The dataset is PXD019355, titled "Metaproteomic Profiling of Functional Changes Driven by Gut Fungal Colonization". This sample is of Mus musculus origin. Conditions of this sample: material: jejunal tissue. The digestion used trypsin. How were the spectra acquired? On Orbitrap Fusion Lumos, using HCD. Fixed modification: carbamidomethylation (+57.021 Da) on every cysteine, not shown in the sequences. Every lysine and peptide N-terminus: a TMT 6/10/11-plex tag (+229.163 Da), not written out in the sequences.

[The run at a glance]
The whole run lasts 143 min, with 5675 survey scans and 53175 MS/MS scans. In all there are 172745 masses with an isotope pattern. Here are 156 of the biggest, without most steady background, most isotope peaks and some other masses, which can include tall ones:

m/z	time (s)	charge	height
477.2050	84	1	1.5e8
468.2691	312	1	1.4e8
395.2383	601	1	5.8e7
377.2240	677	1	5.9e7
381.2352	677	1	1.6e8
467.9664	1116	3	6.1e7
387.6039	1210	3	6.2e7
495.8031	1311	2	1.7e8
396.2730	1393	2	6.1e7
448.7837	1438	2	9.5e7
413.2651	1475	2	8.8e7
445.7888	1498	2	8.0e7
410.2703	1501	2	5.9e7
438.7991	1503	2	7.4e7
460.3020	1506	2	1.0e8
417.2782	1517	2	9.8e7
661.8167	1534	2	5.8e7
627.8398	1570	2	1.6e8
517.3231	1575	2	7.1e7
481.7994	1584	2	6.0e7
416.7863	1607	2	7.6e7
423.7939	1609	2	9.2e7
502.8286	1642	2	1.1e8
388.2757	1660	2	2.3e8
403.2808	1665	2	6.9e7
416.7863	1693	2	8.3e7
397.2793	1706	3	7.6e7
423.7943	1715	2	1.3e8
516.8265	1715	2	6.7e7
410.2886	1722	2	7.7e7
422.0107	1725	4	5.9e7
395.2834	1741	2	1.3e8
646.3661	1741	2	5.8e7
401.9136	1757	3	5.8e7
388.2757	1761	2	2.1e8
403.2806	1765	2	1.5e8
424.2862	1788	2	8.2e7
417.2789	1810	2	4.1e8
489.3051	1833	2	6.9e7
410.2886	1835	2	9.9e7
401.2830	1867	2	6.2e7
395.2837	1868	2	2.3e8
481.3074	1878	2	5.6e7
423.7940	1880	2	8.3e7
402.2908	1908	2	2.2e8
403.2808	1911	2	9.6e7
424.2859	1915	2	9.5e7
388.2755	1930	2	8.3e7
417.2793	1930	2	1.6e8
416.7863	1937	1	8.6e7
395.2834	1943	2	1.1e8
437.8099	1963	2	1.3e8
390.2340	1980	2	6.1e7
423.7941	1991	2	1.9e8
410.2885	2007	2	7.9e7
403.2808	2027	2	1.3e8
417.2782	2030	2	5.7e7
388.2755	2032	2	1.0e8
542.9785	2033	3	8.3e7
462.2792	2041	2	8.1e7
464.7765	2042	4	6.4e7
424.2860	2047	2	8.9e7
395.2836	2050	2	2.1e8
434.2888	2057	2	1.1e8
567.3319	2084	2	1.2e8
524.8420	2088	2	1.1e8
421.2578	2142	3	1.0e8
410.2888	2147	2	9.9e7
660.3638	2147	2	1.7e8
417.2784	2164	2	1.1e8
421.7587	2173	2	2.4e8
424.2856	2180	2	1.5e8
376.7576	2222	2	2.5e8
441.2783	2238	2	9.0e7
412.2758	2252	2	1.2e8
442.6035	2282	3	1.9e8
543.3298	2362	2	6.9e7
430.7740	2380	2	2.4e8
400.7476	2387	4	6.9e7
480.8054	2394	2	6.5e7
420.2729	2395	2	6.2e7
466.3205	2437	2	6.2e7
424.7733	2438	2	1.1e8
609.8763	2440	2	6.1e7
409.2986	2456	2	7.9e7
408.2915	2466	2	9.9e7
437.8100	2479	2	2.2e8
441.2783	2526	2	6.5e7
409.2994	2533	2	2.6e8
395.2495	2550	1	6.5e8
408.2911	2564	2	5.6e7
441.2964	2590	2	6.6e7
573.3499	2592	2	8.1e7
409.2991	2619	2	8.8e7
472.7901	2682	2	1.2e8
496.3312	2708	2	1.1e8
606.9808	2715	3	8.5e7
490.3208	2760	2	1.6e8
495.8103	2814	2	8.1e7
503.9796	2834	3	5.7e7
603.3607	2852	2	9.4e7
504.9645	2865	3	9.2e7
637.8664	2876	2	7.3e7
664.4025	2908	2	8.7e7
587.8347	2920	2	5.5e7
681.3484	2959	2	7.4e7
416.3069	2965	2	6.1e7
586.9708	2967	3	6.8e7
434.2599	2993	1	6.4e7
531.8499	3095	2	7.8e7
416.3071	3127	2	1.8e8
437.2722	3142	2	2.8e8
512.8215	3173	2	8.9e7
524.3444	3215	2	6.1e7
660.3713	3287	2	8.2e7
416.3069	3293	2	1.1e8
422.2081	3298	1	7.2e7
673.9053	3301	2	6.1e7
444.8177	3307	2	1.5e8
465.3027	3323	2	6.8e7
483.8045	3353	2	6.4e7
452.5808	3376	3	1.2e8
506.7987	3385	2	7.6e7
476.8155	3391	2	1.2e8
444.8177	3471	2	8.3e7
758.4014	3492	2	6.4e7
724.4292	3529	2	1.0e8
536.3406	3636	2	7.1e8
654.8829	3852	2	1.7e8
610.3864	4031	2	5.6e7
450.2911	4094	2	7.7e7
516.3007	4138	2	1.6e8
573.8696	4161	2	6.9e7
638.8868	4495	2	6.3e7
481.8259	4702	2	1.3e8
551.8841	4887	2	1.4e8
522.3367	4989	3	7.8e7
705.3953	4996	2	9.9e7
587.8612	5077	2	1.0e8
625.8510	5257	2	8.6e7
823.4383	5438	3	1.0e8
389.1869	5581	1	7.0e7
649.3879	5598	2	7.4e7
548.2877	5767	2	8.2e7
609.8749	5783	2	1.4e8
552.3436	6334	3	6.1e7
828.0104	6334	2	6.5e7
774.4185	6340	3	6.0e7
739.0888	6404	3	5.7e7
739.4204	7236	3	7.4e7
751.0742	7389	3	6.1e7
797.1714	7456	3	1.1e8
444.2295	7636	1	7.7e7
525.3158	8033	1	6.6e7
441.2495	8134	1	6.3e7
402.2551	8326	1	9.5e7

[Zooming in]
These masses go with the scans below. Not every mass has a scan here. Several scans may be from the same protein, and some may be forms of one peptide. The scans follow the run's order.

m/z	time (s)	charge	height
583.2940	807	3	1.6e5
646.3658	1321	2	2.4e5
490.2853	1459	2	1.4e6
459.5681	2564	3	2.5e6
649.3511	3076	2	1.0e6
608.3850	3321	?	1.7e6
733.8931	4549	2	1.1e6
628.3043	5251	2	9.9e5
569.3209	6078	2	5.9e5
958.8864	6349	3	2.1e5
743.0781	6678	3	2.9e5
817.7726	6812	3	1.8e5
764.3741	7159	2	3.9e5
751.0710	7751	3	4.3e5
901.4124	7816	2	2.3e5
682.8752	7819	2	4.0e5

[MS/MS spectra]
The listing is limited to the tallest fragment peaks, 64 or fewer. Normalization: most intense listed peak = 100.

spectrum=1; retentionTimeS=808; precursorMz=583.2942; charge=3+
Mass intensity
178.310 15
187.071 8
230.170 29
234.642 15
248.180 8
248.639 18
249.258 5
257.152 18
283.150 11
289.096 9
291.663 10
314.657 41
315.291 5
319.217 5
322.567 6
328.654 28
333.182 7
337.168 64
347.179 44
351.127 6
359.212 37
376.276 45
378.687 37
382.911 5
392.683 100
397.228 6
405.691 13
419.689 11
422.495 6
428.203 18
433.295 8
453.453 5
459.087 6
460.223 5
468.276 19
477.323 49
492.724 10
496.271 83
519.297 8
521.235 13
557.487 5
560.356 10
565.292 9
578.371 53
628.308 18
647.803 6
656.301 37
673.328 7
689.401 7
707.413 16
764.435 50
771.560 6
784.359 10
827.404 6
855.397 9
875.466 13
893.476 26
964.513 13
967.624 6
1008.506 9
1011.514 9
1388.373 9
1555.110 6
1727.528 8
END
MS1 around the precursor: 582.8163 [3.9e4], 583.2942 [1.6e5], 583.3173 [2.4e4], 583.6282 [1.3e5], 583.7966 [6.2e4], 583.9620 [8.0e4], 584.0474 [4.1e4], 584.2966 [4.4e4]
Explained peaks: 392.683 b4++ | 496.271 b2 | 578.371 y3 | 764.435 y5 | 477.323 y2 | 376.276 y1 | 656.301 b3 | 359.212 b1 | 230.170 tag ion | 328.654 b3++ | 893.476 y6 | 468.276 a2 | 248.639 b2++ | 428.203 b5++ | 628.308 a3 | 707.413 y4 | 521.235 b7++ | 875.466 y6-H2O | 964.513 y7 | 419.689 b5-NH3++ | 560.356 y3-H2O | 492.724 b6++ | 784.359 b4 | 289.096 internal-CQ | 855.397 b5 | 187.071 internal-EG | 689.401 y4-H2O | 827.404 a5
Peptide call: EHCQAEGETTK (99%)
Protein: DExD/H box helicase 60 (Ddx60, E9PZQ1)

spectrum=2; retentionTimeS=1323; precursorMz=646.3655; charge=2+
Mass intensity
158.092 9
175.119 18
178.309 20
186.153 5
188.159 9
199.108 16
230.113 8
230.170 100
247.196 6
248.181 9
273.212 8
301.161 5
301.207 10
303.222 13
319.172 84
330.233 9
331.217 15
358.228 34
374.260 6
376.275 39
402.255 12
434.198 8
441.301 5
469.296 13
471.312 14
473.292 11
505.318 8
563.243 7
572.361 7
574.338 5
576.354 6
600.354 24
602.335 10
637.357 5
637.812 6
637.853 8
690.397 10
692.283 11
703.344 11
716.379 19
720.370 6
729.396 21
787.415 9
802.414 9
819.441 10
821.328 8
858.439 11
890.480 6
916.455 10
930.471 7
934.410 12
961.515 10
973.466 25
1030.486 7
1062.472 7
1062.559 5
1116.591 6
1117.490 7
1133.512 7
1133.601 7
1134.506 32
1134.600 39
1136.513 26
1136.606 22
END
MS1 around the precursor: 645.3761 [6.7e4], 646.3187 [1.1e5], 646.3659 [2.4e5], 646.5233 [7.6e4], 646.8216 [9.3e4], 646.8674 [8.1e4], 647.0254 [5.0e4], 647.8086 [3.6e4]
Explained peaks: 230.170 tag ion | 376.275 y1 | 716.379 b5 | 331.217 b1 | 303.222 a1 | 402.255 b2 | 473.292 b3 | 690.397 y4 | 819.441 y5 | 916.455 b7 | 602.335 b4 | 961.515 y7 | 802.414 y5-NH3 | 787.415 b6 | 505.318 y2 | 637.853 prec-NH3++ | 374.260 a2 | 890.480 y6 | 576.354 y3 | 574.338 a4 | 637.357 prec-H2O++
Peptide call: TAAENAEK (99%)
Protein: Leucine-rich repeat flightless-interacting protein 2 (Lrrfip2, Q91WK0)

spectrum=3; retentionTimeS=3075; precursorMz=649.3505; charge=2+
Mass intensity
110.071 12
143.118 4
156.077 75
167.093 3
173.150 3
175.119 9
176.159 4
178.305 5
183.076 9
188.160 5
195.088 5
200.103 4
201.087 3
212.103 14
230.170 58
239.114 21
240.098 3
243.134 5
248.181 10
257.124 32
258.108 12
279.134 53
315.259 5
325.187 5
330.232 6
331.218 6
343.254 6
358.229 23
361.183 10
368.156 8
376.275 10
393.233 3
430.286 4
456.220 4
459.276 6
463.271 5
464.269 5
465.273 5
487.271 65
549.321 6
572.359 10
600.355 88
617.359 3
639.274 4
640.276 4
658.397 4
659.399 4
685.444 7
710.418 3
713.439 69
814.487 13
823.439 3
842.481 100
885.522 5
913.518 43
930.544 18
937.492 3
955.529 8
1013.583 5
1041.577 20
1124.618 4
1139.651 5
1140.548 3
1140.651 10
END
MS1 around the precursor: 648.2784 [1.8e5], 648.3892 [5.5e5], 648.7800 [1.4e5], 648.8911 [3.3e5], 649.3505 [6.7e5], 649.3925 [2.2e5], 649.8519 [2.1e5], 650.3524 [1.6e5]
Explained peaks: 842.481 b5 | 600.355 b3 | 156.077 y1 | 713.439 b4 | 487.271 b2 | 230.170 tag ion | 913.518 b6 | 257.124 y2 | 358.229 b1 | 239.114 y2-H2O | 1041.577 b7 | 814.487 a5 | 110.071 imm(H) | 572.359 a3 | 183.076 internal-EA-H2O | 368.156 y3-NH3 | 685.444 a4 | 459.276 a2 | 330.232 a1 | 885.522 a6 | 1013.583 a7 | 243.134 internal-EL | 200.103 internal-AQ | 1124.618 b8-H2O | 456.220 y4 | 201.087 internal-EA
Peptide call: QELLEAQTH (99%)
Protein: Dehydrogenase/reductase SDR family member 11 (Dhrs11, Q3U0B3)

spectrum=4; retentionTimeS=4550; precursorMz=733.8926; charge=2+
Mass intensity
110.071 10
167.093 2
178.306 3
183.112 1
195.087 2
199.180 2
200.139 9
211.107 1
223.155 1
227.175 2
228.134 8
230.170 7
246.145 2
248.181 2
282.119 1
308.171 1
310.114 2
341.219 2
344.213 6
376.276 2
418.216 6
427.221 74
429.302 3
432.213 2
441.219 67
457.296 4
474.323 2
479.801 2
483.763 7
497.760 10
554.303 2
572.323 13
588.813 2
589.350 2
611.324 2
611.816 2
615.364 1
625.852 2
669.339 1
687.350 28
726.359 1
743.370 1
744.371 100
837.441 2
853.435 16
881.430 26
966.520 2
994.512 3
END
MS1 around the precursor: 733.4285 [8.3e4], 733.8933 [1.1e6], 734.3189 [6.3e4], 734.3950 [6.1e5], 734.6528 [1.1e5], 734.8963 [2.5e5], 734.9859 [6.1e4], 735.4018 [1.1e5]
Explained peaks: 744.371 b5 | 441.219 b6++ | 687.350 b4 | 881.430 b6 | 853.435 a6 | 572.323 b3 | 497.760 b7++ | 110.071 imm(H) | 228.134 y2-H2O | 230.170 tag ion | 344.213 b1 | 457.296 b2 | 429.302 a2 | 994.512 b7 | 611.324 b9++ | 310.114 internal-DGH | 167.093 internal-GH-CO | 246.145 y2 | 195.087 internal-GH | 227.175 internal-II | 341.219 internal-IIN | 432.213 b6-H2O++ | 554.303 b8++ | 966.520 a7 | 199.180 internal-II-CO | 308.171 internal-GHI | 669.339 b4-H2O | 726.359 b5-H2O
Peptide call: NIDDGHIININ (99%)
Protein: Dehydrogenase/reductase SDR family member 11 (Dhrs11, Q3U0B3)

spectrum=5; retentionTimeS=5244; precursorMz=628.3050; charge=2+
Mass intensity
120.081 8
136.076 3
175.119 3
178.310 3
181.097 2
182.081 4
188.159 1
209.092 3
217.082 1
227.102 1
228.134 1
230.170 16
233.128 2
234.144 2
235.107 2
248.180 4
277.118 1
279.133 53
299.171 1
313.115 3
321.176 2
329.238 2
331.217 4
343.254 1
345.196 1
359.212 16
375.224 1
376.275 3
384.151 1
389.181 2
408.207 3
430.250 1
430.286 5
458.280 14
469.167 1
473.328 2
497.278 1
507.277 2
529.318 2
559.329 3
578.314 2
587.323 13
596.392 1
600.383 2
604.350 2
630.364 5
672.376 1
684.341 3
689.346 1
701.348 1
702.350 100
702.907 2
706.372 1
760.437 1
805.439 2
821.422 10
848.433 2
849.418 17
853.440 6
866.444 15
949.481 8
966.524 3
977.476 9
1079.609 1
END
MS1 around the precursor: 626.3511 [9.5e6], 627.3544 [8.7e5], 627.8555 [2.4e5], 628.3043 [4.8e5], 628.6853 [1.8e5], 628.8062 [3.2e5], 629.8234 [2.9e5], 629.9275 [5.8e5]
Explained peaks: 702.350 b4 | 279.133 y2 | 849.418 b5 | 359.212 b1 | 230.170 tag ion | 458.280 b2 | 587.323 b3 | 821.422 a5 | 977.476 b6 | 949.481 a6 | 120.081 imm(F) | 430.286 a2 | 331.217 a1 | 182.081 y1 | 136.076 imm(Y) | 559.329 a3 | 684.341 b4-H2O | 389.181 y3-H2O
Peptide call: EVEDFQPY (99%)
Protein: Peroxiredoxin-like 2A (Prxl2a, Q9CYH2)

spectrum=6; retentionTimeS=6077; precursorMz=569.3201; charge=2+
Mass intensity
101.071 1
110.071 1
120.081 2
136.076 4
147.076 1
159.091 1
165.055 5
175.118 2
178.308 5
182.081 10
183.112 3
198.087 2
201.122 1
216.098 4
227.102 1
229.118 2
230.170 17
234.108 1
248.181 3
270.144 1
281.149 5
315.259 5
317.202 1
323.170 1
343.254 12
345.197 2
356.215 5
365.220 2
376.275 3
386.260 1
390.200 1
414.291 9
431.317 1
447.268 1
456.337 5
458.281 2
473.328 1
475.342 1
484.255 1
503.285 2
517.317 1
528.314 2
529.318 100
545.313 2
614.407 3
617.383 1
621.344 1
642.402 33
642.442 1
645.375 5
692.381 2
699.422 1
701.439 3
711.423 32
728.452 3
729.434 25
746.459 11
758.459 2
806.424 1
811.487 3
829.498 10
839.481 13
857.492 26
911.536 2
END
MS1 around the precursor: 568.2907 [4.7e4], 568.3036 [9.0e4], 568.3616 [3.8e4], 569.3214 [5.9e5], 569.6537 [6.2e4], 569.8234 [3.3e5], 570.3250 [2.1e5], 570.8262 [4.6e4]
Explained peaks: 529.318 b3 | 642.402 b4 | 711.423 b5-H2O | 857.492 b6 | 729.434 b5 | 230.170 tag ion | 839.481 b6-H2O | 343.254 b1 | 829.498 a6 | 182.081 y1 | 414.291 b2 | 315.259 a1 | 281.149 y2 | 216.098 internal-SQ | 136.076 imm(Y) | 701.439 a5 | 183.112 internal-IS-H2O | 614.407 a4 | 198.087 internal-SQ-H2O | 229.118 internal-DI | 201.122 internal-IS | 101.071 imm(Q)
Peptide call: IADISQVY (99%)
Protein: Proteasome subunit alpha type-6 (Psma6, Q9QUM9)

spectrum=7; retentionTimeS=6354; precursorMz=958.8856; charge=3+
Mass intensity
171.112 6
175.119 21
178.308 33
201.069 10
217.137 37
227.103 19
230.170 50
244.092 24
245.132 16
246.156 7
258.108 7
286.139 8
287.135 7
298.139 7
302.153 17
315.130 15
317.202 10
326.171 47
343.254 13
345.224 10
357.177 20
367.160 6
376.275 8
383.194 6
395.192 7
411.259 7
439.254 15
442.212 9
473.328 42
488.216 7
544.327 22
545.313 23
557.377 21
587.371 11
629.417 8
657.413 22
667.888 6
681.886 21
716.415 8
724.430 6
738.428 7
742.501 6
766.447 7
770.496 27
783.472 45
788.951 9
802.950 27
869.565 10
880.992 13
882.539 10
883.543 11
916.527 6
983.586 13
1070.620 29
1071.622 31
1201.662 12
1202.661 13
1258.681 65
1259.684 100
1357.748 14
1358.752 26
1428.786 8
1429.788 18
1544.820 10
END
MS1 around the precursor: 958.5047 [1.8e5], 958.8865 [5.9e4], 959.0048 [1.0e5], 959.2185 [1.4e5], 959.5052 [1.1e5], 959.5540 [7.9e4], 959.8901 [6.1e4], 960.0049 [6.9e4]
Explained peaks: 230.170 tag ion | 473.328 y2 | 802.950 b10++ | 545.313 b3 | 681.886 b8++ | 880.992 b12++ | 1201.662 b18++ | 587.371 y3 | 317.202 b1 | 376.275 y1 | 716.415 y4 | 738.428 b9++ | 916.527 y6
Peptide call: SIDFKPSEIEVGVVTVENPK (99%)
Protein: Proteasome subunit alpha type-6 (Psma6, Q9QUM9)

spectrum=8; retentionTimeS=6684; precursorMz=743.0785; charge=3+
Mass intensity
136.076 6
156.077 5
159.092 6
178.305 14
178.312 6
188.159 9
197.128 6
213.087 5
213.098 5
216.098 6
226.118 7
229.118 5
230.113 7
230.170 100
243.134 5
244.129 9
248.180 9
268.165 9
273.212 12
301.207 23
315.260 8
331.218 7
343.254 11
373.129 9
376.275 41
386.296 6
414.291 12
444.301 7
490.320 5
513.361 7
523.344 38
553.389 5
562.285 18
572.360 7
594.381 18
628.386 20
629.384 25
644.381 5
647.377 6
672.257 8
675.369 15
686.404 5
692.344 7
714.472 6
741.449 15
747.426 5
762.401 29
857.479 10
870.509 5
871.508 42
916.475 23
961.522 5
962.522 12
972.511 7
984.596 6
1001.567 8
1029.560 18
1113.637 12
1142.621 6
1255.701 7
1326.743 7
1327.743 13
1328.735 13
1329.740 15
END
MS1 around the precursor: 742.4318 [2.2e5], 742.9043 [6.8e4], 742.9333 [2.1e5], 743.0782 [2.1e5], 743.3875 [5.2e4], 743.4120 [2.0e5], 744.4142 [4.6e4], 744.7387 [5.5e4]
Explained peaks: 230.170 tag ion | 376.275 y1 | 523.344 y2 | 762.401 b5 | 916.475 b7 | 301.207 b1 | 594.381 y3 | 1029.560 b8 | 562.285 b3 | 741.449 y4 | 675.369 b4 | 273.212 a1 | 268.165 internal-PGL | 1001.567 a8 | 647.377 y9-H2O++
Peptide call: ATCISPGLVETQFAFK (99%)
Protein: Dehydrogenase/reductase SDR family member 11 (Dhrs11, Q3U0B3)

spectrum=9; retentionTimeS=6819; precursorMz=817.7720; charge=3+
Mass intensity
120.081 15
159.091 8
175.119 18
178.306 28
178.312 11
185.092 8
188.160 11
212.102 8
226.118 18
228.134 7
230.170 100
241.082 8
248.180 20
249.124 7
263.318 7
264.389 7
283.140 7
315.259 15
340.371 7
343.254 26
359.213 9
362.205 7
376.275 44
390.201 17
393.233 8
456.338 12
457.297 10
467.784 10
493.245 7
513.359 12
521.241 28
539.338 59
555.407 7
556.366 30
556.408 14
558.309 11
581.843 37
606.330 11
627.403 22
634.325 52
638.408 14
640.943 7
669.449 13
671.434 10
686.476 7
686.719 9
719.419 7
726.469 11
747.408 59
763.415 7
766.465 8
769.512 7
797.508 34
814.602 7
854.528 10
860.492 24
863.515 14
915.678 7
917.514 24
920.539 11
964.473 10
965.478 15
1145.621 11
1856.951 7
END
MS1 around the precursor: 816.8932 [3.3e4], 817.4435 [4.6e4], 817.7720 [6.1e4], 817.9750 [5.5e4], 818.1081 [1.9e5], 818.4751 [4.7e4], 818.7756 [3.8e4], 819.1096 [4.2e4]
Explained peaks: 230.170 tag ion | 747.408 b4 | 539.338 y2 | 634.325 b3 | 376.275 y1 | 521.241 b2 | 917.514 b6 | 860.492 b5 | 390.201 b1 | 638.408 y3 | 863.515 y5 | 606.330 a3 | 1145.621 b8 | 920.539 y6 | 766.465 y4 | 362.205 a1 | 283.140 internal-QGP | 719.419 a4 | 493.245 a2
Peptide call: CMILIGIDEEQGPQVYK (99%)
Protein: Proteasome subunit alpha type-6 (Psma6, Q9QUM9)

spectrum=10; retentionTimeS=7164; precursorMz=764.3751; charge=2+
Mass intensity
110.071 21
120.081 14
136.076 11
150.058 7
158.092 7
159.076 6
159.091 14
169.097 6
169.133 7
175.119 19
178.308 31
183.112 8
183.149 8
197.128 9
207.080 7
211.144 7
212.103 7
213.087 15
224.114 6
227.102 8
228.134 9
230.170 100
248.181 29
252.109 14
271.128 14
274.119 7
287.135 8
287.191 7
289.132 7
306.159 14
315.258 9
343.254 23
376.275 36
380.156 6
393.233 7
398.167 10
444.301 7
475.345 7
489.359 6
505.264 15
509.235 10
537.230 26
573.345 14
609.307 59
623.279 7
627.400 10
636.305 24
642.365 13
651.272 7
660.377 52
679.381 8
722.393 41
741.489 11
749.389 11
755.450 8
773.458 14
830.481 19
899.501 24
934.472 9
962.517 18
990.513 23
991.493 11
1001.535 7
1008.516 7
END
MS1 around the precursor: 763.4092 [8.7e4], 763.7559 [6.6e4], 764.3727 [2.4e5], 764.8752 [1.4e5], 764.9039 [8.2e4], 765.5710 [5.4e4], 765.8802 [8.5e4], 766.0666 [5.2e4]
Explained peaks: 230.170 tag ion | 660.377 b4 | 990.513 b7 | 343.254 b1 | 830.481 b6 | 962.517 a7 | 773.458 b5 | 573.345 b3 | 642.365 b4-H2O | 315.258 a1 | 755.450 b5-H2O | 444.301 b2 | 207.080 y2 | 150.058 y1
Peptide call: ITESIGCVMTGM (99%)
Protein: Proteasome subunit alpha type-6 (Psma6, Q9QUM9)

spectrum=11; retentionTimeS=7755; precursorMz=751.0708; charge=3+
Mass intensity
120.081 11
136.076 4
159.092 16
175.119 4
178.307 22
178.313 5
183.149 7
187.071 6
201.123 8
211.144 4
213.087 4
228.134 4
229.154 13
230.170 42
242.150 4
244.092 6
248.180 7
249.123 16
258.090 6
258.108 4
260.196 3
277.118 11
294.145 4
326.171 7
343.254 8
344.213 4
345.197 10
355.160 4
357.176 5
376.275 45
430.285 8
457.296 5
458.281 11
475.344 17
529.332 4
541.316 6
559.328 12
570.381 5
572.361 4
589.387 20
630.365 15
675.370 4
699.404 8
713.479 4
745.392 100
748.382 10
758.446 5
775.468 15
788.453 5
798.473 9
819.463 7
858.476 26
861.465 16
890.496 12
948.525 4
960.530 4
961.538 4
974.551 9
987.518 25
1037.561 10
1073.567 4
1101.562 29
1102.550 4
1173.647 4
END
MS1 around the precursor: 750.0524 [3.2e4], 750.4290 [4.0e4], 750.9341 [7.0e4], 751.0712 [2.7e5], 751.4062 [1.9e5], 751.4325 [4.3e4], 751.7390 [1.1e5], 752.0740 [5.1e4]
Explained peaks: 745.392 b5 | 376.275 y1 | 230.170 tag ion | 1101.562 b8 | 858.476 b6 | 987.518 b7 | 589.387 y3 | 475.344 y2 | 159.092 imm(W) | 630.365 b4 | 775.468 y4 | 559.328 b3 | 890.496 y5 | 458.281 b2 | 120.081 imm(F) | 1037.561 y6 | 345.197 b1 | 430.285 a2 | 244.092 internal-EN | 541.316 b3-H2O | 187.071 internal-AD | 758.446 y4-NH3 | 357.176 internal-LEN | 1073.567 a8 | 228.134 internal-NI | 572.361 y3-NH3
Peptide call: DITADLENIFDWNVK (99%)
Protein: Signal peptidase complex subunit 3 (Spcs3, Q6ZWQ7)

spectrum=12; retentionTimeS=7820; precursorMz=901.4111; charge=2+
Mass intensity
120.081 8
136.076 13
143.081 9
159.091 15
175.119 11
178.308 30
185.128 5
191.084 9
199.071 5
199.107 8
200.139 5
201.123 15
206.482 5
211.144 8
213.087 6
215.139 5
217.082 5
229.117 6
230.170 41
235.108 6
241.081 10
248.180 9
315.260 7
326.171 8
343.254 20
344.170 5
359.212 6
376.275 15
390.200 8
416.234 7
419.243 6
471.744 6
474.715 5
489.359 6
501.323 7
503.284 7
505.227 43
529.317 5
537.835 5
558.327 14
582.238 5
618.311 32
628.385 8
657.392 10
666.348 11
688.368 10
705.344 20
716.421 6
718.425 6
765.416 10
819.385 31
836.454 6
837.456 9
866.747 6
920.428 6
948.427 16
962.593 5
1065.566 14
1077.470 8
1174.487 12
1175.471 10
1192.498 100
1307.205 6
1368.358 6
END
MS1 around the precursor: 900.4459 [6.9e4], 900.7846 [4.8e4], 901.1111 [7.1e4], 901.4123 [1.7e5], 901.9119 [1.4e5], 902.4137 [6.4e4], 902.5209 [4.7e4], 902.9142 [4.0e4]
Explained peaks: 1192.498 b8 | 505.227 b2 | 230.170 tag ion | 618.311 b3 | 819.385 b5 | 705.344 b4 | 948.427 b6 | 1174.487 b8-H2O | 1175.471 b8-NH3 | 390.200 b1 | 1077.470 b7 | 120.081 imm(F) | 920.428 a6
Peptide call: CDLSNEEDILSMF (99%)
Protein: Dehydrogenase/reductase SDR family member 11 (Dhrs11, Q3U0B3)

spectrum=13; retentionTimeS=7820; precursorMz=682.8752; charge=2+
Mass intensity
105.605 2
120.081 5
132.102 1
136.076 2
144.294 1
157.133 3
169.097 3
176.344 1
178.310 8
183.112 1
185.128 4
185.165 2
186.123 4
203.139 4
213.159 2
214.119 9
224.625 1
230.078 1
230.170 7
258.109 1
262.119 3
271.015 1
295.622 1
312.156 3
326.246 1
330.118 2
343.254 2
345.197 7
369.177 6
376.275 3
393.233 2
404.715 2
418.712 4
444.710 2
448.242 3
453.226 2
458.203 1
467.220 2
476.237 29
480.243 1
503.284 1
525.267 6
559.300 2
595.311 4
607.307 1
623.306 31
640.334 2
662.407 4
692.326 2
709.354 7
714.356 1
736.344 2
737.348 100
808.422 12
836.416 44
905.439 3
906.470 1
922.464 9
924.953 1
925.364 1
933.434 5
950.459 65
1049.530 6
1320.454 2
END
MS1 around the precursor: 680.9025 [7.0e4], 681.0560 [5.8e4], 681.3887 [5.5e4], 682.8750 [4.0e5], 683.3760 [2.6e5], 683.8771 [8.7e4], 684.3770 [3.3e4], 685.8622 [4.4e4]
Explained peaks: 737.348 b4 | 950.459 b6 | 836.416 b5 | 623.306 b3 | 476.237 b2 | 808.422 a5 | 922.464 a6 | 214.119 internal-NV | 345.197 b1 | 230.170 tag ion | 709.354 a4 | 1049.530 b7 | 120.081 imm(F) | 933.434 b6-NH3 | 185.128 y2-H2O | 595.311 a3 | 203.139 y2 | 186.123 internal-NV-CO | 448.242 a2 | 262.119 internal-FN | 213.159 internal-VL | 185.165 internal-VL-CO | 132.102 y1
Peptide call: DMFNVNVLAL (99%)
Protein: Dehydrogenase/reductase SDR family member 11 (Dhrs11, Q3U0B3)

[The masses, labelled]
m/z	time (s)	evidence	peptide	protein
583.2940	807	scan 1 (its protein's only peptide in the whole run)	EHCQAEGETTK	Ddx60 (rests on one peptide)
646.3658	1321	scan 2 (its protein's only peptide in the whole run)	TAAENAEK	Lrrfip2 (rests on one peptide)
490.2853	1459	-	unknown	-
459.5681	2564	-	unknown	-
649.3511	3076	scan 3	QELLEAQTH	Dhrs11
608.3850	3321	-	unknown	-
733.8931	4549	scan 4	NIDDGHIININ	Dhrs11
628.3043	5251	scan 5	EVEDFQPY	Prxl2a
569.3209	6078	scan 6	IADISQVY	Psma6
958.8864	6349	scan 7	SIDFKPSEIEVGVVTVENPK	Psma6
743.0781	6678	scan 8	ATCISPGLVETQFAFK	Dhrs11
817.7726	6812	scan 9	CMILIGIDEEQGPQVYK	Psma6
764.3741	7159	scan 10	ITESIGCVMTGM	Psma6
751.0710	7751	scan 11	DITADLENIFDWNVK	Spcs3
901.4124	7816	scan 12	CDLSNEEDILSMF	Dhrs11
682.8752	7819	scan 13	DMFNVNVLAL	Dhrs11

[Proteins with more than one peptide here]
- Scans 3, 4, 8, 12 and 13: 5 peptides of Dehydrogenase/reductase SDR family member 11 (Dhrs11, Q3U0B3). These scans cover residues 69-81, 116-125, 140-150, 182-190 and 193-208 of its 260 residues.
- Scans 6, 7, 9 and 10: 4 peptides of Proteasome subunit alpha type-6 (Psma6, Q9QUM9). These scans cover residues 72-83, 118-125, 137-153 and 207-226 of its 246 residues.